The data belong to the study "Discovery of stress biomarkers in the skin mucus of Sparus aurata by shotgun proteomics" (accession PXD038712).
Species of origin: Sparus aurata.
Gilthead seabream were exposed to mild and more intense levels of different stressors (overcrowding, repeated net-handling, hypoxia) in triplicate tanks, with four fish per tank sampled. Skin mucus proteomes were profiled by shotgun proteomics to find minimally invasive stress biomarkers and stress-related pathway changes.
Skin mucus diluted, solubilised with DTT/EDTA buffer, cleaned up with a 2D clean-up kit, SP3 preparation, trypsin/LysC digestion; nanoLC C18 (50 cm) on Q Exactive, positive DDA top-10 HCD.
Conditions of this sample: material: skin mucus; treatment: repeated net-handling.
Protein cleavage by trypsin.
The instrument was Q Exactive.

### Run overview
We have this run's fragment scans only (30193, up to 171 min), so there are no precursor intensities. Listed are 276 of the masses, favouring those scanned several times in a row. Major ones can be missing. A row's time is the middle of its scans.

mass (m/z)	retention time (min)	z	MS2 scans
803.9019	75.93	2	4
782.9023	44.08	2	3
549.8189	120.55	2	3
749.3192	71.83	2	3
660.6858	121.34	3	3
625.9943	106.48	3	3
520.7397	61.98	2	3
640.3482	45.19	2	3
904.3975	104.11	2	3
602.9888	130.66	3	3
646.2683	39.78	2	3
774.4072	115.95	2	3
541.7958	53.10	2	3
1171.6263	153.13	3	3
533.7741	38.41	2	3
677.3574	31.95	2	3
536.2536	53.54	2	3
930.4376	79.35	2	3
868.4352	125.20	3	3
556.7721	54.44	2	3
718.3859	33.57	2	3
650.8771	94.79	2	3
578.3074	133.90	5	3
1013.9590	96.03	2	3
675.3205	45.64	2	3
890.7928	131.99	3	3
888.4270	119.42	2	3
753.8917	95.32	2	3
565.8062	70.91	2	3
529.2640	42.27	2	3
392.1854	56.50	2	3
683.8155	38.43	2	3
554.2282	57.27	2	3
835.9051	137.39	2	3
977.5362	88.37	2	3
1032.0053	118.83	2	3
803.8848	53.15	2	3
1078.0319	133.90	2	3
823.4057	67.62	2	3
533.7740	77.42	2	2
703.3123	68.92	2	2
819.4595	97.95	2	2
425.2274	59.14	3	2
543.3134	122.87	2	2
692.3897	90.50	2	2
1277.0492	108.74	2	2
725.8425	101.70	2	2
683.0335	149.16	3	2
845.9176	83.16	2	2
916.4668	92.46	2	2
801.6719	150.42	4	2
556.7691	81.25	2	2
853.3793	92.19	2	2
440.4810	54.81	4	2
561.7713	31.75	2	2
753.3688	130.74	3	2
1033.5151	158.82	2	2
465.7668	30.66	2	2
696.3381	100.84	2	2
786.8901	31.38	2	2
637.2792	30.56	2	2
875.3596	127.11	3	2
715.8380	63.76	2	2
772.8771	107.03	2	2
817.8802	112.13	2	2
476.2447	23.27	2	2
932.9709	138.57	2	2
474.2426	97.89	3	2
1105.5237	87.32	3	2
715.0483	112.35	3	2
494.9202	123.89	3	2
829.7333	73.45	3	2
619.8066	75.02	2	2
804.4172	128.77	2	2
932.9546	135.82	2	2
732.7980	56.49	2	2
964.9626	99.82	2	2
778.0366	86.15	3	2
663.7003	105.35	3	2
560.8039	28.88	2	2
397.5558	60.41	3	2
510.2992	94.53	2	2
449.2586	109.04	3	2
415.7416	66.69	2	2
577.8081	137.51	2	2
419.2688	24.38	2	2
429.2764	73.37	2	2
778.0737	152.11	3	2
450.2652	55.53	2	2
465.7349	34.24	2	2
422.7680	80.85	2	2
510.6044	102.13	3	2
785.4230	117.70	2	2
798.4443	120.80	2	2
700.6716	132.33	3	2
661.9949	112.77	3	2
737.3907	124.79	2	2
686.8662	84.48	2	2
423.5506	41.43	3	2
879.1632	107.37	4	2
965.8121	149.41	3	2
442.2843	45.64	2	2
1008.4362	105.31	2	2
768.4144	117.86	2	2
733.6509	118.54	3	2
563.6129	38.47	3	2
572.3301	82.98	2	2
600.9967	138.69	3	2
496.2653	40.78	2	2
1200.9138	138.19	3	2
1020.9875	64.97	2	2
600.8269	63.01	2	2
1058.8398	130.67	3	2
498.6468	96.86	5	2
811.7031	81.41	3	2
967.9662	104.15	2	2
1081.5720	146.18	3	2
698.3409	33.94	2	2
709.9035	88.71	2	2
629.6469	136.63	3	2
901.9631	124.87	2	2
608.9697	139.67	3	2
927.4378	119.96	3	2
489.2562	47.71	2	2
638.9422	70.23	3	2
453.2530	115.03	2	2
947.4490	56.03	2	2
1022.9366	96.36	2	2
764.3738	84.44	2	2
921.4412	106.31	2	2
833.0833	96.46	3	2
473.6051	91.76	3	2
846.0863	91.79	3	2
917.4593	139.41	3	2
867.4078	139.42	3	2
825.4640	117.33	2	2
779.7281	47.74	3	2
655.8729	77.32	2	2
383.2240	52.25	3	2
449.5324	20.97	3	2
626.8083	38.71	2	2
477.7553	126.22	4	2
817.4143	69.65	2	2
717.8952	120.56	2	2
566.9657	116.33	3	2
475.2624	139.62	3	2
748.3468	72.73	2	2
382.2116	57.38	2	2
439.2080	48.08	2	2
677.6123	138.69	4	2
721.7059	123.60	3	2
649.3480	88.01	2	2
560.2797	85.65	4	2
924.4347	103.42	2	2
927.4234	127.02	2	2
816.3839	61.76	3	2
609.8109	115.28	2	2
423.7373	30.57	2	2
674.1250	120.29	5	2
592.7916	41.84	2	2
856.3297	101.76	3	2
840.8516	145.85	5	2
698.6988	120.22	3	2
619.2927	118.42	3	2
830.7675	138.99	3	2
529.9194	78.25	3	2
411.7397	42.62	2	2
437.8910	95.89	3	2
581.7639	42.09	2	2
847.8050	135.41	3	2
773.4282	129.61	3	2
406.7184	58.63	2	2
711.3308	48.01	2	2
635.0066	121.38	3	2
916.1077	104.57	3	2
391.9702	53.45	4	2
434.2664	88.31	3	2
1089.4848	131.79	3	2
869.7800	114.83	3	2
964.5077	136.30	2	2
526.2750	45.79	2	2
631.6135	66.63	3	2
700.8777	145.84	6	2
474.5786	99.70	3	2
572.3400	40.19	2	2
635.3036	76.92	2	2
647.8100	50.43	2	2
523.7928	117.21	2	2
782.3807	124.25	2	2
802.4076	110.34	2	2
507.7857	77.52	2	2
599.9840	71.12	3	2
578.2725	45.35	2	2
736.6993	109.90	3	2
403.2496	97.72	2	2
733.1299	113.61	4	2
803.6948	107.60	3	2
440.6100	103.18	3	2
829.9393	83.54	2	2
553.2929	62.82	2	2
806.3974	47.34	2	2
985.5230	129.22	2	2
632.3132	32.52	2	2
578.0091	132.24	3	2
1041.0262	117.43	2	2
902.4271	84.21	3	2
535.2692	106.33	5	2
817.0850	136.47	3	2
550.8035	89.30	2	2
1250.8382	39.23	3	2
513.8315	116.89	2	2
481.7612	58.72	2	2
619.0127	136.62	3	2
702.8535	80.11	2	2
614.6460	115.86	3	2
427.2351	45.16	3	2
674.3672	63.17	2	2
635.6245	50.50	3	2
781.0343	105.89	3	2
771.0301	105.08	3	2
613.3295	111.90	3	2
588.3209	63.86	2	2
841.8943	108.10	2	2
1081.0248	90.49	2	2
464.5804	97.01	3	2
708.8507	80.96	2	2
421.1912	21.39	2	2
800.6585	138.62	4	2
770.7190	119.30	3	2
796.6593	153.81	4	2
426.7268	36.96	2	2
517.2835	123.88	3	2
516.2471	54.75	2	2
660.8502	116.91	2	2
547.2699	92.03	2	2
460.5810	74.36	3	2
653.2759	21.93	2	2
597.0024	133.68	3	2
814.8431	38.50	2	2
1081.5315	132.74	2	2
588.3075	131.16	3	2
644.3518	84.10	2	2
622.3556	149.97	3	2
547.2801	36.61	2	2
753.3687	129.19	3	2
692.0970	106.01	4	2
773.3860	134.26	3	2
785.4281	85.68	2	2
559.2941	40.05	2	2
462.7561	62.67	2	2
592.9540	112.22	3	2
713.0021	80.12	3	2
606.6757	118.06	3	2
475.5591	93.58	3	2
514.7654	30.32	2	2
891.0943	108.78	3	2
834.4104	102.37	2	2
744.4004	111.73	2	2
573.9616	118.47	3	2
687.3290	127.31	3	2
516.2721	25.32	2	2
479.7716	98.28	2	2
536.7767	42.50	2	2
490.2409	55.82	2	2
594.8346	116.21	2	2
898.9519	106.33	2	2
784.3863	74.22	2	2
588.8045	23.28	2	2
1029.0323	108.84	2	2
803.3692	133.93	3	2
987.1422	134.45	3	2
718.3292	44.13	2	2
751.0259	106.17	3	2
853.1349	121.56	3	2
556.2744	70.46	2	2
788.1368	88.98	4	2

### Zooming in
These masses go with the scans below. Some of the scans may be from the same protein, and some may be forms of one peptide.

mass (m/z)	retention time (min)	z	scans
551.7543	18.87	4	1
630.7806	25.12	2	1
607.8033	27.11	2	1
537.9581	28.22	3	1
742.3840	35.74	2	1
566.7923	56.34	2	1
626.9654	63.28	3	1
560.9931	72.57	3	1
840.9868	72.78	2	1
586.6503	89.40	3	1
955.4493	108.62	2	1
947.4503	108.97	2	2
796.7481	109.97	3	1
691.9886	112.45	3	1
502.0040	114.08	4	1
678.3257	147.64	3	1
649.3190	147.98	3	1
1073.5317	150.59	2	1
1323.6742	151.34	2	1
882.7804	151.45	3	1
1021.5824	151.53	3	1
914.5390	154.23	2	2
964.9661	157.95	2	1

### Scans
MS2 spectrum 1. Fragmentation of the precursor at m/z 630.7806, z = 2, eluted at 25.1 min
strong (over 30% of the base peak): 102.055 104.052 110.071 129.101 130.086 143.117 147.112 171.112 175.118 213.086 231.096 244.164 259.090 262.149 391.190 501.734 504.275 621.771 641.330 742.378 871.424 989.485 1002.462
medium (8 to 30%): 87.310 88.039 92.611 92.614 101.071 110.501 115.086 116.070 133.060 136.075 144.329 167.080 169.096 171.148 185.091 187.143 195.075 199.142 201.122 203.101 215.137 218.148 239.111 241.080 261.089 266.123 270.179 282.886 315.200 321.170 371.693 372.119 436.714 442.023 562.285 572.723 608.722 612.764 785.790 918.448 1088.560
Plausible peptides:
1) EEMETHLESR (almost certain, 99%)
Source protein: A kinase (PRKA) anchor protein 8-like (akap8l, A0A671TD72)
Ions assigned:
m/z 175.118: y1
m/z 262.149: y2
m/z 391.190: y3
m/z 504.275: y4
m/z 641.330: y5
m/z 321.170: y5^2
m/z 742.378: y6
m/z 371.693: y6^2
m/z 871.424: y7
m/z 1002.462: y8
m/z 501.734: y8^2
m/z 259.090: b2
m/z 241.080: b2-18
m/z 372.119: b3-18
m/z 102.055: a1
m/z 231.096: a2
m/z 621.771: prec-18^2
m/z 239.111: internal-TH
m/z 261.089: internal-EM
m/z 104.052: imm M
m/z 110.071: imm H

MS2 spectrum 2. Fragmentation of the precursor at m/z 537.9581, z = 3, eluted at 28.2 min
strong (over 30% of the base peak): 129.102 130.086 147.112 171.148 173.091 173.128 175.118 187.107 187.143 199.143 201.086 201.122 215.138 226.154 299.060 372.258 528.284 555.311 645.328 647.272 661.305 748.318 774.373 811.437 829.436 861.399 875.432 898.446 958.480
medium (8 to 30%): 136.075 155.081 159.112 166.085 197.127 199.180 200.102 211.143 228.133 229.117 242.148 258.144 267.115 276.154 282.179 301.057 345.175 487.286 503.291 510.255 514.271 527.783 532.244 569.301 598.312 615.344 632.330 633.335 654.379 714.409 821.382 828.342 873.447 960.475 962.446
Plausible peptides:
1) KSEPIVEDVQDPKK (almost certain, 99%)
Source protein: Regulator of chromosome condensation 1 (RCC1, A0A671W5U6)
Ions assigned:
m/z 147.112: y1
m/z 372.258: y3
m/z 487.286: y4
m/z 615.344: y5
m/z 714.409: y6
m/z 829.436: y7
m/z 958.480: y8
m/z 345.175: b3
m/z 173.091: b3^2
m/z 555.311: b5
m/z 654.379: b6
m/z 898.446: b8
m/z 129.102: y1-18
m/z 130.086: y1-17
m/z 598.312: y5-17

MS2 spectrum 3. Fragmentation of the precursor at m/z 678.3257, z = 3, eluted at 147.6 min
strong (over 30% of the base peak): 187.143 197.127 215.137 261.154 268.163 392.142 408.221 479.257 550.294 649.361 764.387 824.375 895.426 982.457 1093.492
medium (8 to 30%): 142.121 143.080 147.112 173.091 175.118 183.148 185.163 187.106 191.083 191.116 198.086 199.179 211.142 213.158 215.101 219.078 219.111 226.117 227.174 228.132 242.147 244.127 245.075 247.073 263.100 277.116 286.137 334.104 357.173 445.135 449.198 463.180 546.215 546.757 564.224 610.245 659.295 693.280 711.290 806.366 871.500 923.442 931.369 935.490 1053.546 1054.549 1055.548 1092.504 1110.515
Plausible peptides:
1) ITAFEDFVQSMDVAAFNK (almost certain, 99%)
Source protein: Elongation factor 1-beta (EEF1B2, A0A671YXD7)
Ions assigned:
m/z 147.112: y1
m/z 261.154: y2
m/z 408.221: y3
m/z 479.257: y4
m/z 550.294: y5
m/z 649.361: y6
m/z 764.387: y7
m/z 895.426: y8
m/z 982.457: y9
m/z 1110.515: y10
m/z 215.137: b2
m/z 824.375: b7
m/z 923.442: b8
m/z 244.127: y2-17
m/z 1092.504: y10-18
m/z 1093.492: y10-17
m/z 546.757: y10-18^2
m/z 197.127: b2-18
m/z 268.163: b3-18
m/z 659.295: b6-18
m/z 806.366: b7-18
m/z 187.143: a2
m/z 143.080: internal-AA
m/z 173.091: internal-TA
m/z 187.106: internal-DV-28
m/z 191.083: internal-SM-28
m/z 191.116: internal-AF-28
m/z 215.101: internal-DV
m/z 219.078: internal-SM
m/z 219.111: internal-AF
m/z 228.132: internal-VQ
m/z 242.147: internal-VAA
m/z 245.075: internal-ED
m/z 247.073: internal-MD
m/z 263.100: internal-DF
m/z 277.116: internal-FE
m/z 286.137: internal-DVA
m/z 334.104: internal-SMD
m/z 357.173: internal-DVAA
m/z 392.142: internal-FED
m/z 449.198: internal-TAFE
m/z 463.180: internal-AFED

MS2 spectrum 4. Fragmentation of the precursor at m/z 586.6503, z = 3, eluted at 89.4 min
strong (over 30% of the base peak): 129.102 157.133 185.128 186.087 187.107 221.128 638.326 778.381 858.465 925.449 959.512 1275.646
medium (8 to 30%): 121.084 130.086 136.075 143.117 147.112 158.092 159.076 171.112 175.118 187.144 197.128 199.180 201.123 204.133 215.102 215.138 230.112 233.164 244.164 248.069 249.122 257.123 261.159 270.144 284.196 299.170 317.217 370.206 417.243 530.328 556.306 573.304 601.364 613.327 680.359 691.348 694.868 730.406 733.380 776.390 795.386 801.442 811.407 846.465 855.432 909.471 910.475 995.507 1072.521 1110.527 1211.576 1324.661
Plausible peptides:
1) LANALPGPYRQEMLGK (highly likely, 90%)
Source protein: Vinculin (VCL, A0A671YIS2)
Ions assigned:
m/z 147.112: y1
m/z 204.133: y2
m/z 317.217: y3
m/z 1275.646: y11
m/z 638.326: y11^2
m/z 694.868: y12^2
m/z 185.128: b2
m/z 299.170: b3
m/z 370.206: b4
m/z 129.102: y1-18
m/z 130.086: y1-17
m/z 187.107: y2-17
m/z 157.133: a2
m/z 257.123: internal-ANA
m/z 136.075: imm Y

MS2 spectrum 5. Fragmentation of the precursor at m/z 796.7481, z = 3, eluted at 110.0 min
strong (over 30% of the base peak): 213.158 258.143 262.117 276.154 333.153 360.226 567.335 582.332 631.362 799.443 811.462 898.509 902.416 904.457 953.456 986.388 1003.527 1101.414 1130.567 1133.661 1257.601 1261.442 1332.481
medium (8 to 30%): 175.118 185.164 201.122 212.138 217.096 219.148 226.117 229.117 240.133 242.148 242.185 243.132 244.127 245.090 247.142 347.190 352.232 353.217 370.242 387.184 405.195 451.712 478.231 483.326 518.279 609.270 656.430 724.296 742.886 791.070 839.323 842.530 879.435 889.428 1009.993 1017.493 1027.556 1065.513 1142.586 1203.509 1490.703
Plausible peptides:
1) KLQIGC[+57.0215]VVEDDKVGTDILEEK (almost certain, 99%)
Source protein: Elongation factor 1-beta (EEF1B2, A0A671YXD7)
Ions assigned:
m/z 276.154: y2
m/z 405.195: y3
m/z 518.279: y4
m/z 631.362: y5
m/z 904.457: y8
m/z 1003.527: y9
m/z 1490.703: y13
m/z 953.456: y17^2
m/z 1009.993: y18^2
m/z 1130.567: y20^2
m/z 242.185: b2
m/z 370.242: b3
m/z 483.326: b4
m/z 799.443: b7
m/z 898.509: b8
m/z 1027.556: b9
m/z 1142.586: b10
m/z 1257.601: b11
m/z 742.886: b13^2
m/z 879.435: b16^2
m/z 258.143: y2-18
m/z 387.184: y3-18
m/z 1065.513: y19-17^2
m/z 352.232: b3-18
m/z 353.217: b3-17
m/z 791.070: prec-17^3
Probable co-eluting peptide: FNAC[+57.0215]DFDDMMAEK, charge 2, m/z 797.30; its peaks: b2 262.117, b3 333.153, y3 347.190, y4 478.231, y5 609.270, y6 724.296, y7 839.323, y8 986.388, y9 1101.414, y10 1261.442, y11 1332.481

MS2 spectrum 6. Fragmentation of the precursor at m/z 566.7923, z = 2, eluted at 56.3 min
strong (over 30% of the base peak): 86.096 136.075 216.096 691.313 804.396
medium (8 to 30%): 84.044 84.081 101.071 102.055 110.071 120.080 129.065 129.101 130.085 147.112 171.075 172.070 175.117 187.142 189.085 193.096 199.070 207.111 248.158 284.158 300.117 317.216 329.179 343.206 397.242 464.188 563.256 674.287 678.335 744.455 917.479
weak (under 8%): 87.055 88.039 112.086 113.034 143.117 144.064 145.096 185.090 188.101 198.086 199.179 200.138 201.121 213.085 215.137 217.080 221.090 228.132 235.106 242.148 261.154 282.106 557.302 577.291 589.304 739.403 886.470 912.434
Plausible peptides:
1) TNLLQVC[+57.0215]ER (almost certain, 99%)
Source protein: Vinculin (VCL, A0A671YIS2)
Ions assigned:
m/z 175.117: y1
m/z 464.188: y3
m/z 563.256: y4
m/z 691.313: y5
m/z 804.396: y6
m/z 917.479: y7
m/z 216.096: b2
m/z 329.179: b3
m/z 674.287: y5-17
m/z 198.086: b2-18
m/z 199.070: b2-17
m/z 188.101: a2
m/z 200.138: internal-NL-28
m/z 228.132: internal-NL
m/z 242.148: internal-LQ
m/z 84.044: imm E-18
m/z 86.096: imm L/I
m/z 87.055: imm N
m/z 101.071: imm Q
m/z 102.055: imm E
m/z 112.086: imm R-17

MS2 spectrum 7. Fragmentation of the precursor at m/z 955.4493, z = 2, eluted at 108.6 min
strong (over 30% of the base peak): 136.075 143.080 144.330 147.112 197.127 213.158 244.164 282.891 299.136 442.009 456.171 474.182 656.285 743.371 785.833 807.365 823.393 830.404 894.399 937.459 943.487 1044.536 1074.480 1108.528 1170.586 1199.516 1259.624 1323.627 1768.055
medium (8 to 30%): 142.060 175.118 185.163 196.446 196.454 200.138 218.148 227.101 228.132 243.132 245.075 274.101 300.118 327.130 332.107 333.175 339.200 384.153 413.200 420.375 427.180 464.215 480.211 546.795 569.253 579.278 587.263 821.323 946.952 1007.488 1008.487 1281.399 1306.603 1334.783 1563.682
Plausible peptides:
1) AASDELSQTISPMVM[+15.9949]DAK (highly likely, 90%)
2) AASDELSQTISPM[+15.9949]VMDAK (less likely, 10%)
Source protein: Vinculin (VCL, A0A671YIS2)
Ions assigned (first sequence):
m/z 147.112: y1
m/z 218.148: y2
m/z 333.175: y3
m/z 480.211: y4
m/z 579.278: y5
m/z 807.365: y7
m/z 894.399: y8
m/z 1007.488: y9
m/z 1108.528: y10
m/z 1323.627: y12
m/z 143.080: b2
m/z 474.182: b5
m/z 587.263: b6
m/z 200.138: y2-18
m/z 743.371: y7-64
m/z 830.404: y8-64
m/z 943.487: y9-64
m/z 1044.536: y10-64
m/z 1259.624: y12-64
m/z 1306.603: y12-17
m/z 327.130: b4-18
m/z 456.171: b5-18
m/z 569.253: b6-18
m/z 656.285: b7-18
m/z 274.101: internal-ASD
m/z 332.107: internal-SDE
m/z 1008.487: y9 isotope

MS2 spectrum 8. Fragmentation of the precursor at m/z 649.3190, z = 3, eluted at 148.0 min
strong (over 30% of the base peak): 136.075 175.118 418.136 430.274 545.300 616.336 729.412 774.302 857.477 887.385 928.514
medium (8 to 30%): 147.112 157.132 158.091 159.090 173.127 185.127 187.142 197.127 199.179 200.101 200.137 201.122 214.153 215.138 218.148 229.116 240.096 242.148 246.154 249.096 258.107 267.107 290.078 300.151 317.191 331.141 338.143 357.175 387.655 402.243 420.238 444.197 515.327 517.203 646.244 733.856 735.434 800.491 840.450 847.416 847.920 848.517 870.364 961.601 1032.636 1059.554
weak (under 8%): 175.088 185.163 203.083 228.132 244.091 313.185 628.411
Plausible peptides:
1) C[+57.0215]EQVEQLMAQLADLAAR (almost certain, 99%)
Source protein: Vinculin (VCL, A0A671YIS2)
Ions assigned:
m/z 175.118: y1
m/z 246.154: y2
m/z 317.191: y3
m/z 430.274: y4
m/z 545.300: y5
m/z 616.336: y6
m/z 857.477: y8
m/z 928.514: y9
m/z 1059.554: y10
m/z 290.078: b2
m/z 418.136: b3
m/z 517.203: b4
m/z 646.244: b5
m/z 774.302: b6
m/z 887.385: b7
m/z 158.091: y1-17
m/z 840.450: y8-17
m/z 420.238: y8-18^2
m/z 870.364: b7-17
m/z 157.132: internal-LA-28
m/z 175.088: internal-MA-28
m/z 185.127: internal-LA
m/z 200.101: internal-AQ
m/z 200.137: internal-QV-28
m/z 201.122: internal-VE-28
m/z 203.083: internal-MA
m/z 214.153: internal-QL-28
m/z 228.132: internal-QV
m/z 229.116: internal-VE
m/z 240.096: internal-EQ-18
m/z 242.148: internal-QL
m/z 258.107: internal-EQ
m/z 300.151: internal-LAD
m/z 313.185: internal-AQL
m/z 331.141: internal-MAQ
m/z 357.175: internal-EQV

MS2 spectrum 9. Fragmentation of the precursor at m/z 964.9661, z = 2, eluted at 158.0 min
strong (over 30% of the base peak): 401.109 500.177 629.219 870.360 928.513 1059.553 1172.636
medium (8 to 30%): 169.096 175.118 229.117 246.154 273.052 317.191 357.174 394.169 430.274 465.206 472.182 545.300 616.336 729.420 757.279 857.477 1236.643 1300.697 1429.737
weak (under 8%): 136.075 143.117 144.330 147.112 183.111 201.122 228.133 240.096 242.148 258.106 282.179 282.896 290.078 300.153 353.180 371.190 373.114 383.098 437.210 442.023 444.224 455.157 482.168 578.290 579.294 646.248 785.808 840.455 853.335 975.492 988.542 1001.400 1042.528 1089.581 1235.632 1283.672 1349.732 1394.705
Relative to scan 8, the neutral mass is about 17.02 Da lighter. The peaks in common include that scan's y2, y3, y4, y5, y6, y8, y9 and y10. Moved by the same mass: scan 8's b3 to 401.109, b4 to 500.177, b5 to 629.219, b6 to 757.279, b7 to 870.360.
Plausible peptides:
1) C[+39.9949]EQVEQLMAQLADLAAR (more likely than not, 75%)
2) something else (less likely, 25%)
Source protein: Vinculin (VCL, A0A671YIS2), if the peptide is right
Ions assigned:
m/z 175.118: y1
m/z 246.154: y2
m/z 317.191: y3
m/z 430.274: y4
m/z 545.300: y5
m/z 616.336: y6
m/z 729.420: y7
m/z 857.477: y8
m/z 928.513: y9
m/z 1059.553: y10
m/z 1172.636: y11
m/z 1300.697: y12
m/z 1429.737: y13
m/z 273.052: b2
m/z 401.109: b3
m/z 500.177: b4
m/z 629.219: b5
m/z 757.279: b6
m/z 870.360: b7
m/z 1001.400: b8
m/z 840.455: y8-17
m/z 1042.528: y10-17
m/z 1283.672: y12-17
m/z 383.098: b3-18
m/z 482.168: b4-18
m/z 853.335: b7-17
m/z 373.114: a3
m/z 472.182: a4
m/z 201.122: internal-VE-28
m/z 228.133: internal-QV
m/z 229.117: internal-VE
m/z 240.096: internal-EQ-18
m/z 242.148: internal-QL
m/z 258.106: internal-EQ
m/z 300.153: internal-LAD
m/z 353.180: internal-EQL-18
m/z 357.174: internal-EQV
m/z 371.190: internal-EQL
m/z 444.224: internal-QLMA

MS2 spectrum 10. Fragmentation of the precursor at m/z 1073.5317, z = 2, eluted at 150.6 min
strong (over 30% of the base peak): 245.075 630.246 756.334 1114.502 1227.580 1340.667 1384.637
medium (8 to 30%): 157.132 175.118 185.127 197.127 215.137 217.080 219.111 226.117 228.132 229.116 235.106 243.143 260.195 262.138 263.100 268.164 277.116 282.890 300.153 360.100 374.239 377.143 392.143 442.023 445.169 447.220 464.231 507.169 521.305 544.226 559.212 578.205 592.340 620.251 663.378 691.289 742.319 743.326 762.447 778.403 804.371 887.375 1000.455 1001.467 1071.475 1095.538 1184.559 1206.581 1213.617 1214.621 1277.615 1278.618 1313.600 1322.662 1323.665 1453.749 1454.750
Relative to scan 3, the neutral mass is about 113.09 Da heavier. The peaks in common include that scan's b2. Moved by the same mass: that scan's y2 to 374.239 (y3 here), y3 to 521.305 (y4 here), y4 to 592.340 (y5 here), y5 to 663.378 (y6 here), y6 to 762.447 (y7 here).
Plausible peptides:
1) ITAFEDFVQSMDVAAFNKI (almost certain, 99%)
Source protein: Elongation factor 1-beta (EEF1B2, A0A671YXD7)
Ions assigned:
m/z 260.195: y2
m/z 374.239: y3
m/z 521.305: y4
m/z 592.340: y5
m/z 663.378: y6
m/z 762.447: y7
m/z 1095.538: y10
m/z 1322.662: y12
m/z 215.137: b2
m/z 1206.581: y11-17
m/z 197.127: b2-18
m/z 268.164: b3-18
m/z 1323.665: y12 isotope

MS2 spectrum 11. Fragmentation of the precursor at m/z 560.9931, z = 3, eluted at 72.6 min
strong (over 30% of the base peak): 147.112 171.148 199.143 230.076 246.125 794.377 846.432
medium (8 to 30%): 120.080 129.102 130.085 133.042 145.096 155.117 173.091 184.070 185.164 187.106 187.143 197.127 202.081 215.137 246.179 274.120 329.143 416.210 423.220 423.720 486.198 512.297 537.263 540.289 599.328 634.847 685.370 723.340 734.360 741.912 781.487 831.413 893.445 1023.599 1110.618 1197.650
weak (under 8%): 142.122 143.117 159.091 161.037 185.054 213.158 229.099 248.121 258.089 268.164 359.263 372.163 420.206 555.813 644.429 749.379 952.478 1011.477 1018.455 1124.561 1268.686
Plausible peptides:
1) VVLTASSGGQHTALLVK (almost certain, 99%)
Source protein: Regulator of chromosome condensation 1 (RCC1, A0A671W5U6)
Ions assigned:
m/z 147.112: y1
m/z 246.179: y2
m/z 359.263: y3
m/z 644.429: y6
m/z 781.487: y7
m/z 512.297: y10^2
m/z 1110.618: y11
m/z 555.813: y11^2
m/z 1197.650: y12
m/z 599.328: y12^2
m/z 1268.686: y13
m/z 634.847: y13^2
m/z 685.370: y14^2
m/z 741.912: y15^2
m/z 199.143: b2
m/z 129.102: y1-18
m/z 130.085: y1-17
m/z 171.148: a2
m/z 184.070: internal-SGG-18
m/z 202.081: internal-SGG
Probable co-eluting peptide: NDVAWNFEK, charge 2, m/z 561.76; its peaks: b2 230.076, b3 329.143, y3 423.220, y4 537.263, y5 723.340, y6 794.377, y7 893.445

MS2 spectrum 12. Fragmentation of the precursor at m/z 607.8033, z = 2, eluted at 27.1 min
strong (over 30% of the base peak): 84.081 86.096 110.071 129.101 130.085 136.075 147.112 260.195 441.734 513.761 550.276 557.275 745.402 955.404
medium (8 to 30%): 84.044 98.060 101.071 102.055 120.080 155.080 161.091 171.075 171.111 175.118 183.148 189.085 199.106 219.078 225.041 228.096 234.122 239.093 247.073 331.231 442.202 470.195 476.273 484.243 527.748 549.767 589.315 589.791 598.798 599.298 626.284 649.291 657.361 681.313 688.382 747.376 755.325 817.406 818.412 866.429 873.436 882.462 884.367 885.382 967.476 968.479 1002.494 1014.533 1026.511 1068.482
Plausible peptides:
1) TSGSHGVEEALK (almost certain, 99%)
Source protein: Vinculin (VCL, A0A671YIS2)
Ions assigned:
m/z 147.112: y1
m/z 260.195: y2
m/z 331.231: y3
m/z 589.315: y5
m/z 688.382: y6
m/z 745.402: y7
m/z 882.462: y8
m/z 441.734: y8^2
m/z 1026.511: y10
m/z 513.761: y10^2
m/z 557.275: y11^2
m/z 189.085: b2
m/z 470.195: b5
m/z 626.284: b7
m/z 755.325: b8
m/z 884.367: b9
m/z 955.404: b10
m/z 1068.482: b11
m/z 129.101: y1-18
m/z 130.085: y1-17
m/z 171.075: b2-18
m/z 228.096: b3-18
m/z 161.091: a2
m/z 442.202: a5
m/z 598.798: prec-18^2
m/z 84.044: imm E-18
m/z 84.081: imm K-17
m/z 86.096: imm L/I
m/z 102.055: imm E
m/z 110.071: imm H
m/z 599.298: prec-18^2 isotope

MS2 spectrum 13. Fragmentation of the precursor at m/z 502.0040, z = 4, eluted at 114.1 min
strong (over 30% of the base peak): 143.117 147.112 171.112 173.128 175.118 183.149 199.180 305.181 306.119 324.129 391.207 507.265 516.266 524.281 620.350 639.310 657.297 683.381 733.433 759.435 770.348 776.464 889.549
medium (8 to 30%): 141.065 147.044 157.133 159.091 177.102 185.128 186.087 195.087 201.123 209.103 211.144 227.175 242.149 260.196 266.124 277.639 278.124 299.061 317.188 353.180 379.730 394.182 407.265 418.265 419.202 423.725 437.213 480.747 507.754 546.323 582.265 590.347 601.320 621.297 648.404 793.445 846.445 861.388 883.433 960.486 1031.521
Plausible peptides:
1) EGHIYGFGLANYHQLGTK (almost certain, 99%)
Source protein: Regulator of chromosome condensation 1 (RCC1, A0A671W5U6)
Ions assigned:
m/z 147.112: y1
m/z 305.181: y3
m/z 418.265: y4
m/z 546.323: y5
m/z 683.381: y6
m/z 846.445: y7
m/z 423.725: y7^2
m/z 960.486: y8
m/z 480.747: y8^2
m/z 1031.521: y9
m/z 516.266: y9^2
m/z 601.320: y11^2
m/z 324.129: b3
m/z 437.213: b4
m/z 657.297: b6
m/z 861.388: b8
m/z 201.123: y4-17^2
m/z 507.265: y9-18^2
m/z 507.754: y9-17^2
m/z 306.119: b3-18
m/z 419.202: b4-18
m/z 582.265: b5-18
m/z 242.149: internal-GLA
Probable co-eluting peptide: LLQQLFLK, charge 2, m/z 501.82; its peaks: b2 227.175, y2 260.196, y3 407.265, y5 648.404, y6 776.464, y7 889.549

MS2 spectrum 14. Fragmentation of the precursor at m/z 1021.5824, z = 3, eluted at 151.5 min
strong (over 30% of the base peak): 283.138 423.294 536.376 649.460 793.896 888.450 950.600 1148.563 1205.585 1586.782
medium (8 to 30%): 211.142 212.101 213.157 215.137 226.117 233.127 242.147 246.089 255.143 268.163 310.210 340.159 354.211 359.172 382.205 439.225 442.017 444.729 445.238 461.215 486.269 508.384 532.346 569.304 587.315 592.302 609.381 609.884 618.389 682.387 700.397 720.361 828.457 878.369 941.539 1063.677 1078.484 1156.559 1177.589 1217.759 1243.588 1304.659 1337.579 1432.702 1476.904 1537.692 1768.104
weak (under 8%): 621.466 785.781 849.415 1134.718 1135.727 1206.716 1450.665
Plausible peptides:
1) LPLVIIPFGLATLQPGGAVGPYPAGAFGGPSK (highly likely, 90%)
Source protein: Arrestin C-terminal-like domain-containing protein (LOC115581199, A0A671Y5A4)
Ions assigned:
m/z 445.238: y5
m/z 592.302: y6
m/z 720.361: y8
m/z 888.450: y10
m/z 444.729: y10^2
m/z 1148.563: y12
m/z 1205.585: y13
m/z 1304.659: y14
m/z 1432.702: y16
m/z 1586.782: y18
m/z 793.896: y18^2
m/z 211.142: b2
m/z 423.294: b4
m/z 536.376: b5
m/z 649.460: b6
m/z 950.600: b9
m/z 1063.677: b10
m/z 1134.718: b11
m/z 1476.904: b14
m/z 849.415: y19-17^2
m/z 1217.759: b12-18
m/z 508.384: a5
m/z 621.466: a6
m/z 212.101: internal-PGG
m/z 213.157: internal-LV
m/z 215.137: internal-TL
m/z 226.117: internal-QP
m/z 242.147: internal-LQ
m/z 283.138: internal-QPG
m/z 310.210: internal-PLV
m/z 340.159: internal-QPGG
m/z 382.205: internal-PGGAV
m/z 439.225: internal-PGGAVG
m/z 486.269: internal-PFGLA
m/z 587.315: internal-PFGLAT
m/z 1135.727: b11 isotope

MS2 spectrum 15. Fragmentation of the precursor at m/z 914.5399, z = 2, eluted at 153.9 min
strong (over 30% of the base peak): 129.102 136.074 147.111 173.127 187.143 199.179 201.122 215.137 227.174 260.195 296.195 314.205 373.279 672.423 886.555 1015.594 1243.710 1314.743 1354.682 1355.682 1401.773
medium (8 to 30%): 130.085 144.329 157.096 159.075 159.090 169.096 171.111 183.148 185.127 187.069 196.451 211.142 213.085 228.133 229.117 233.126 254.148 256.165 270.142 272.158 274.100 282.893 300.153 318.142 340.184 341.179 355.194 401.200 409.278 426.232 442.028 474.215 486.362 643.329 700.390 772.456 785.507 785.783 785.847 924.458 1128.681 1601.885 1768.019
Plausible peptides:
1) ILSISADIETIGEILLK (almost certain, 99%)
Source protein: Heterogeneous nuclear ribonucleoprotein K (HNRNPK, A0A671V346)
Ions assigned:
m/z 147.111: y1
m/z 260.195: y2
m/z 373.279: y3
m/z 486.362: y4
m/z 672.423: y6
m/z 785.507: y7
m/z 886.555: y8
m/z 1015.594: y9
m/z 1128.681: y10
m/z 1243.710: y11
m/z 1314.743: y12
m/z 1401.773: y13
m/z 1601.885: y15
m/z 227.174: b2
m/z 314.205: b3
m/z 700.390: b7
m/z 129.102: y1-18
m/z 130.085: y1-17
m/z 296.195: b3-18
m/z 409.278: b4-18
m/z 199.179: a2
m/z 159.075: internal-SA
m/z 171.111: internal-IG
m/z 173.127: internal-LS-28
m/z 187.069: internal-AD
m/z 187.143: internal-TI-28
m/z 201.122: internal-LS
m/z 215.137: internal-TI
m/z 229.117: internal-DI
m/z 254.148: internal-ISA-18
m/z 272.158: internal-ISA
m/z 274.100: internal-SAD
m/z 300.153: internal-ADI
m/z 401.200: internal-ETIG

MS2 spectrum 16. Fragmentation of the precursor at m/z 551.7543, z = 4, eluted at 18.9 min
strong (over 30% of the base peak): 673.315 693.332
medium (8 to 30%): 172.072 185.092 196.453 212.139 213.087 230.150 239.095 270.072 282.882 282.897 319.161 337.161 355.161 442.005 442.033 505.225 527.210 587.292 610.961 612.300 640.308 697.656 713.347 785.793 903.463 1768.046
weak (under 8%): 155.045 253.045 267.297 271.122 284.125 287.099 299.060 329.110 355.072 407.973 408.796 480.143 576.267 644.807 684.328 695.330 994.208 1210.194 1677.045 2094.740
Plausible peptides:
1) NGDSSETKPDAAETKPAADGDK (highly likely, 90%)
Source protein: A kinase (PRKA) anchor protein 8-like (akap8l, A0A671TD72)
Ions assigned:
m/z 319.161: y3
m/z 505.225: y5
m/z 576.267: y6
m/z 673.315: y7
m/z 337.161: y7^2
m/z 587.292: y12^2
m/z 644.807: y13^2
m/z 693.332: y14^2
m/z 610.961: y18^3
m/z 172.072: b2
m/z 287.099: b3
m/z 684.328: y14-18^2
m/z 155.045: b2-17
m/z 270.072: b3-17
m/z 185.092: internal-PD-28
m/z 212.139: internal-TK-18
m/z 213.087: internal-PD
m/z 230.150: internal-TK
m/z 284.125: internal-PDA
m/z 355.161: internal-PDAA
m/z 527.210: internal-PAADGD

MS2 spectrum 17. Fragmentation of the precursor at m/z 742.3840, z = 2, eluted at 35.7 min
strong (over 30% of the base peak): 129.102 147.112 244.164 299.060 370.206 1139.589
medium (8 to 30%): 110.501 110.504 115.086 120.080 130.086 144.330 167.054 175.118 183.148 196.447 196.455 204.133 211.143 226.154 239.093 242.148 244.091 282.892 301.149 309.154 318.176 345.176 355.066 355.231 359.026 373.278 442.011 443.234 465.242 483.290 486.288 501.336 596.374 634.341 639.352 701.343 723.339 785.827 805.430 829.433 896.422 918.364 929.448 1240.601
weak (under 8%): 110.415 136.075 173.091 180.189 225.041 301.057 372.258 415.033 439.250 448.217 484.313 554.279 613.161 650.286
Compared with scan 2, this peptide measures about 128.10 Da lighter. Shared peaks include that scan's b3 and y1. Moved by the same mass: scan 2's y3 to 244.164 (y2 here), y7 to 701.343 (y6 here).
Plausible peptides:
1) KSEPIVEDVQDPK (highly likely, 90%)
Source protein: Regulator of chromosome condensation 1 (RCC1, A0A671W5U6)
Ions assigned:
m/z 147.112: y1
m/z 244.164: y2
m/z 701.343: y6
m/z 929.448: y8
m/z 1139.589: y10
m/z 345.176: b3
m/z 1240.601: b11
m/z 129.102: y1-18
m/z 130.086: y1-17
m/z 226.154: y2-18
m/z 439.250: internal-EPIV
m/z 554.279: internal-PIVED

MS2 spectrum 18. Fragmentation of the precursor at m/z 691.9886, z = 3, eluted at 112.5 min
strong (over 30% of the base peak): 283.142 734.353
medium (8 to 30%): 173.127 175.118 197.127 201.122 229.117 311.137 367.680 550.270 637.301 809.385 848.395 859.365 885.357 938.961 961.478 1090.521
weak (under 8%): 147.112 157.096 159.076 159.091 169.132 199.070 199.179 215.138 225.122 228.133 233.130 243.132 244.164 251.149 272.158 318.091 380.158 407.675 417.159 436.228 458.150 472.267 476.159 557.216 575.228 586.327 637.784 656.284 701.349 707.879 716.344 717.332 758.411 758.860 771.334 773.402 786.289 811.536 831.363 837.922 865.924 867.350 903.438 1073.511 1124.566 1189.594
Plausible peptides:
1) FYSASDDVVELNPSNFNR (almost certain, 99%)
Source protein: Protein disulfide-isomerase A6 (PDIA6, A0A671WDS1)
Ions assigned:
m/z 175.118: y1
m/z 436.228: y3
m/z 550.270: y4
m/z 637.301: y5
m/z 734.353: y6
m/z 367.680: y6^2
m/z 848.395: y7
m/z 961.478: y8
m/z 1090.521: y9
m/z 1189.594: y10
m/z 311.137: b2
m/z 786.289: b7
m/z 885.357: b8
m/z 716.344: y6-18
m/z 717.332: y6-17
m/z 831.363: y7-17
m/z 380.158: b3-18
m/z 867.350: b8-18
m/z 283.142: a2
m/z 159.076: internal-SA
m/z 201.122: internal-VE-28
m/z 215.138: internal-EL-28
m/z 225.122: internal-EL-18
m/z 228.133: internal-LN
m/z 229.117: internal-VE
m/z 243.132: internal-EL
m/z 318.091: internal-SDD
m/z 417.159: internal-SDDV

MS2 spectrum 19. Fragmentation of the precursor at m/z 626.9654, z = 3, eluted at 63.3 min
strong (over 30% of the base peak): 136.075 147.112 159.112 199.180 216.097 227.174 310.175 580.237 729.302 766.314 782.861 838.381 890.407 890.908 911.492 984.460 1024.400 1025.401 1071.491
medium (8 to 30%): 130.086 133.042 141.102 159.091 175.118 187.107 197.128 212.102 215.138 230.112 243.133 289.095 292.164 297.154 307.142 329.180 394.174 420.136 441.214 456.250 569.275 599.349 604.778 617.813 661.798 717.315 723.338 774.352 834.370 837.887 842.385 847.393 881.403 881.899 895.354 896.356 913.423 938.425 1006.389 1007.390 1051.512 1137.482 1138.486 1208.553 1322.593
Plausible peptides:
1) VSQLENHSAAIC[+57.0215]QMYK (almost certain, 99%)
Source protein: A kinase (PRKA) anchor protein 8-like (akap8l, A0A671TD72)
Ions assigned:
m/z 147.112: y1
m/z 310.175: y2
m/z 441.214: y3
m/z 569.275: y4
m/z 729.302: y5
m/z 842.385: y6
m/z 913.423: y7
m/z 984.460: y8
m/z 1071.491: y9
m/z 1208.553: y10
m/z 604.778: y10^2
m/z 1322.593: y11
m/z 661.798: y11^2
m/z 782.861: y13^2
m/z 890.407: y15^2
m/z 187.107: b2
m/z 130.086: y1-17
m/z 292.164: y2-18
m/z 717.315: y12-18^2
m/z 774.352: y13-17^2
m/z 837.887: y14-18^2
m/z 838.381: y14-17^2
m/z 881.403: y15-18^2
m/z 881.899: y15-17^2
m/z 297.154: b3-18
m/z 159.112: a2
m/z 212.102: internal-SAA-18
m/z 215.138: internal-LE-28
m/z 216.097: internal-SQ
m/z 230.112: internal-SAA
m/z 243.133: internal-LE
m/z 289.095: internal-C[+57.0215]Q
m/z 329.180: internal-SQL
m/z 420.136: internal-C[+57.0215]QM
m/z 133.042: imm C(cam)
m/z 136.075: imm Y
m/z 890.908: y15^2 isotope
Probable co-eluting peptide: ILEEWGESC[+57.0215]K, charge 2, m/z 625.79; its peaks: b2 227.174, y2 307.142, y3 394.174, y5 580.237, y6 766.314, y7 895.354, y8 1024.400, y9 1137.482

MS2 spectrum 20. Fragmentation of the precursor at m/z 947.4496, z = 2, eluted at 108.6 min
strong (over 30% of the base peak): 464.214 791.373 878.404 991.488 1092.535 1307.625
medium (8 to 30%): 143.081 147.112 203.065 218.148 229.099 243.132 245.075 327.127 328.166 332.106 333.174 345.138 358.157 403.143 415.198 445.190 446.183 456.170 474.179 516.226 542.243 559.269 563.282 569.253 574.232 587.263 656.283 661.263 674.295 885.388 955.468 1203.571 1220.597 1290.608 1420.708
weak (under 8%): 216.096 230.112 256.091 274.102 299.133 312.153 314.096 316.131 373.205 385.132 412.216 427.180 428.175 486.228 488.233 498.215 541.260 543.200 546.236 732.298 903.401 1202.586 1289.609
Relative to scan 7, the neutral mass is about 16.00 Da lighter. Recurring here: that scan's b2, b5, b6, y1, y2 and y3. Moved by the same mass: that scan's y4 to 464.214, y5 to 563.282, y7 to 791.373, y8 to 878.404, y9 to 991.488.
Plausible peptides:
1) AASDELSQTISPMVMDAK (almost certain, 99%)
Source protein: Vinculin (VCL, A0A671YIS2)
Ions assigned:
m/z 147.112: y1
m/z 218.148: y2
m/z 333.174: y3
m/z 464.214: y4
m/z 563.282: y5
m/z 791.373: y7
m/z 878.404: y8
m/z 991.488: y9
m/z 1092.535: y10
m/z 1220.597: y11
m/z 1307.625: y12
m/z 1420.708: y13
m/z 143.081: b2
m/z 230.112: b3
m/z 345.138: b4
m/z 474.179: b5
m/z 587.263: b6
m/z 674.295: b7
m/z 903.401: b9
m/z 1202.586: y11-18
m/z 1203.571: y11-17
m/z 1289.609: y12-18
m/z 1290.608: y12-17
m/z 327.127: b4-18
m/z 456.170: b5-18
m/z 569.253: b6-18
m/z 656.283: b7-18
m/z 885.388: b9-18
m/z 446.183: a5
m/z 559.269: a6
m/z 203.065: internal-SD
m/z 216.096: internal-SQ
m/z 229.099: internal-PM
m/z 243.132: internal-EL
m/z 245.075: internal-DE
m/z 256.091: internal-ASD-18
m/z 274.102: internal-ASD
m/z 314.096: internal-SDE-18
m/z 316.131: internal-SPM
m/z 328.166: internal-PMV
m/z 332.106: internal-SDE
m/z 358.157: internal-DEL
m/z 403.143: internal-ASDE
m/z 415.198: internal-SPMV
m/z 445.190: internal-SDEL
m/z 574.232: internal-PMVMD

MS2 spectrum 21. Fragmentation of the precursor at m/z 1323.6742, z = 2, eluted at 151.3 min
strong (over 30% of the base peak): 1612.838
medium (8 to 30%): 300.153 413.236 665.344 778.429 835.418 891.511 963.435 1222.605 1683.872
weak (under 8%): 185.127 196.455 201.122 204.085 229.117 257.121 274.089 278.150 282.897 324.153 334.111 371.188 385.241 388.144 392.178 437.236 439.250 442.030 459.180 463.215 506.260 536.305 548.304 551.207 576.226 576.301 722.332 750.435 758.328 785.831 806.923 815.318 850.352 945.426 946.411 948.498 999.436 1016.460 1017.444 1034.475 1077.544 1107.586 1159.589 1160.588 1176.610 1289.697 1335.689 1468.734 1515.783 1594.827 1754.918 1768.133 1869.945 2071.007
Plausible peptides:
1) ALDLYSDNAAPPELVEILSEDIMK (highly likely, 90%)
Source protein: Protein disulfide-isomerase A6 (PDIA6, A0A671WDS1)
Ions assigned:
m/z 278.150: y2
m/z 506.260: y4
m/z 722.332: y6
m/z 835.418: y7
m/z 948.498: y8
m/z 1077.544: y9
m/z 1176.610: y10
m/z 1289.697: y11
m/z 1515.783: y13
m/z 1612.838: y14
m/z 806.923: y14^2
m/z 1683.872: y15
m/z 1754.918: y16
m/z 2071.007: y19
m/z 185.127: b2
m/z 300.153: b3
m/z 413.236: b4
m/z 576.301: b5
m/z 963.435: b9
m/z 1034.475: b10
m/z 1159.589: y10-17
m/z 1594.827: y14-18
m/z 945.426: b9-18
m/z 946.411: b9-17
m/z 1016.460: b10-18
m/z 1017.444: b10-17
m/z 385.241: a4
m/z 548.304: a5
m/z 201.122: internal-LS
m/z 229.117: internal-LD
m/z 257.121: internal-NAA
m/z 324.153: internal-PPE
m/z 388.144: internal-SDNA
m/z 392.178: internal-DLY
m/z 437.236: internal-PPEL
m/z 439.250: internal-PELV
m/z 536.305: internal-PPELV
m/z 665.344: internal-PPELVE
m/z 1160.588: y10-17 isotope

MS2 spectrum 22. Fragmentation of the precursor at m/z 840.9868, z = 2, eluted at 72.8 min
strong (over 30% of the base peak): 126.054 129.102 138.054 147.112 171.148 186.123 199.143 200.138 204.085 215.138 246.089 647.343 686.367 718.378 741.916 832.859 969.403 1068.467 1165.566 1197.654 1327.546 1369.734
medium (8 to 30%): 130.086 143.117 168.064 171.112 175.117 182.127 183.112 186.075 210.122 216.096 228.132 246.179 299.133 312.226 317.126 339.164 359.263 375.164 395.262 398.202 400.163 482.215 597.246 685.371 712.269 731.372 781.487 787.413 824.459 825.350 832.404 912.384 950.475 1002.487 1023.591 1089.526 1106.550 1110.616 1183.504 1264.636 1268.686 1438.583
Same neutral mass as scan 11, in a different charge state and at about the same time. Recurring here: scan 11's y2, y3, y7, y11, y12, y13, y14^2 and y15^2.
Plausible peptides:
1) VVLTASSGGQHTALLVK (almost certain, 99%)
Source protein: Regulator of chromosome condensation 1 (RCC1, A0A671W5U6)
Ions assigned:
m/z 147.112: y1
m/z 246.179: y2
m/z 359.263: y3
m/z 781.487: y7
m/z 1023.591: y10
m/z 1110.616: y11
m/z 1197.654: y12
m/z 1268.686: y13
m/z 1369.734: y14
m/z 685.371: y14^2
m/z 741.916: y15^2
m/z 199.143: b2
m/z 312.226: b3
m/z 129.102: y1-18
m/z 130.086: y1-17
m/z 395.262: b4-18
m/z 171.148: a2
Probable co-eluting peptide: QVQGSDVGSIDDFC[+57.0215]R, charge 2, m/z 841.88; its peaks: y1 175.117, b2 228.132, y3 482.215, y5 712.269, y6 825.350, y7 912.384, y8 969.403, y9 1068.467, y10 1183.504, y12 1327.546

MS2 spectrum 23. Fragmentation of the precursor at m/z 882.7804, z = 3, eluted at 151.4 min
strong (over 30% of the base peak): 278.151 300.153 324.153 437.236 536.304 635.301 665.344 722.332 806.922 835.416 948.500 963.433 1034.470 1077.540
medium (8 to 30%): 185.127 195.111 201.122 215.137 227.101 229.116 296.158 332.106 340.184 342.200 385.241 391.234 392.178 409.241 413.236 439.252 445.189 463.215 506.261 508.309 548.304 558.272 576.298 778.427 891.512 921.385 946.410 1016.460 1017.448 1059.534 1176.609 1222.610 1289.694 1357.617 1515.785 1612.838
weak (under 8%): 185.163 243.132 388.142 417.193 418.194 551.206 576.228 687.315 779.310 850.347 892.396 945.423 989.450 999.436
Same neutral mass as scan 21, in a different charge state and at about the same time. Recurring here: that scan's y7, y8, y9, y10, y11, y13, y14 and y14^2.
Plausible peptides:
1) ALDLYSDNAAPPELVEILSEDIMK (almost certain, 99%)
Source protein: Protein disulfide-isomerase A6 (PDIA6, A0A671WDS1)
Ions assigned:
m/z 278.151: y2
m/z 391.234: y3
m/z 506.261: y4
m/z 635.301: y5
m/z 722.332: y6
m/z 835.416: y7
m/z 948.500: y8
m/z 1077.540: y9
m/z 1176.609: y10
m/z 1289.694: y11
m/z 1515.785: y13
m/z 1612.838: y14
m/z 806.922: y14^2
m/z 185.127: b2
m/z 300.153: b3
m/z 413.236: b4
m/z 576.298: b5
m/z 892.396: b8
m/z 963.433: b9
m/z 1034.470: b10
m/z 1357.617: b13
m/z 1059.534: y9-18
m/z 945.423: b9-18
m/z 946.410: b9-17
m/z 1016.460: b10-18
m/z 1017.448: b10-17
m/z 385.241: a4
m/z 548.304: a5
m/z 195.111: internal-PP
m/z 201.122: internal-LS
m/z 215.137: internal-EL-28
m/z 227.101: internal-PE
m/z 229.116: internal-LD
m/z 243.132: internal-EL
m/z 324.153: internal-PPE
m/z 332.106: internal-SED
m/z 340.184: internal-PEL
m/z 342.200: internal-LDL
m/z 388.142: internal-SDNA
m/z 392.178: internal-DLY
m/z 437.236: internal-PPEL
m/z 439.252: internal-PELV
m/z 445.189: internal-LSED
m/z 536.304: internal-PPELV
m/z 665.344: internal-PPELVE

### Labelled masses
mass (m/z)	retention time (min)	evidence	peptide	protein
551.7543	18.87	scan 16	NGDSSETKPDAAETKPAADGDK	akap8l
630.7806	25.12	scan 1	EEMETHLESR	akap8l
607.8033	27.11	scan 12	TSGSHGVEEALK	VCL
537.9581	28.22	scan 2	KSEPIVEDVQDPKK	RCC1
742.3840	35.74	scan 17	KSEPIVEDVQDPK	RCC1
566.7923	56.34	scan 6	TNLLQVC[+57.0215]ER	VCL
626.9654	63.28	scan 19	VSQLENHSAAIC[+57.0215]QMYK	akap8l
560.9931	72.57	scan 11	VVLTASSGGQHTALLVK	RCC1
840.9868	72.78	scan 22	VVLTASSGGQHTALLVK	RCC1
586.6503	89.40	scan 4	LANALPGPYRQEMLGK	VCL
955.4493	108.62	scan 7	AASDELSQTISPMVM[+15.9949]DAK (site uncertain)	VCL
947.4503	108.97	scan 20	AASDELSQTISPMVMDAK	VCL
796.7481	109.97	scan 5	KLQIGC[+57.0215]VVEDDKVGTDILEEK	EEF1B2
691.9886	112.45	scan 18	FYSASDDVVELNPSNFNR	PDIA6
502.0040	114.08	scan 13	EGHIYGFGLANYHQLGTK	RCC1
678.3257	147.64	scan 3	ITAFEDFVQSMDVAAFNK	EEF1B2
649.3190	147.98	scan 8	C[+57.0215]EQVEQLMAQLADLAAR	VCL
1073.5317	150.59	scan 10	ITAFEDFVQSMDVAAFNKI	EEF1B2
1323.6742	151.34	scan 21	ALDLYSDNAAPPELVEILSEDIMK	PDIA6
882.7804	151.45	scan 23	ALDLYSDNAAPPELVEILSEDIMK	PDIA6
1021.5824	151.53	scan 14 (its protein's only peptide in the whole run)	LPLVIIPFGLATLQPGGAVGPYPAGAFGGPSK	Arrestin C-terminal-like domain-containing protein (A0A671Y5A4) (rests on one peptide)
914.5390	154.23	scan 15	ILSISADIETIGEILLK	HNRNPK
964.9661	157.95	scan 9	C[+39.9949]EQVEQLMAQLADLAAR (uncertain)	VCL, if the peptide is right

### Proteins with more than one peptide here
- Scans 1, 16 and 19: 3 peptides of A kinase (PRKA) anchor protein 8-like (akap8l, A0A671TD72). These scans cover residues 308-329, 381-390 and 426-441 of its 695 residues.
- Scans 2, 11, 13, 17 and 22: 4 peptides of Regulator of chromosome condensation 1 (RCC1, A0A671W5U6). These scans cover residues 11-24, 261-278 and 403-419 of its 424 residues.
- Scans 3, 5 and 10: 3 peptides of Elongation factor 1-beta (EEF1B2, A0A671YXD7). These scans cover residues 188-227 of its 227 residues.
- Scans 4, 6, 7, 8, 12 and 20: 5 peptides of Vinculin (VCL, A0A671YIS2). These scans cover residues 217-228, 529-561, 785-802 and 979-987 of its 1066 residues. Scan 9 may belong here too.
- Scans 18, 21 and 23: 2 peptides of Protein disulfide-isomerase A6 (PDIA6, A0A671WDS1). These scans cover residues 23-40 and 270-293 of its 446 residues.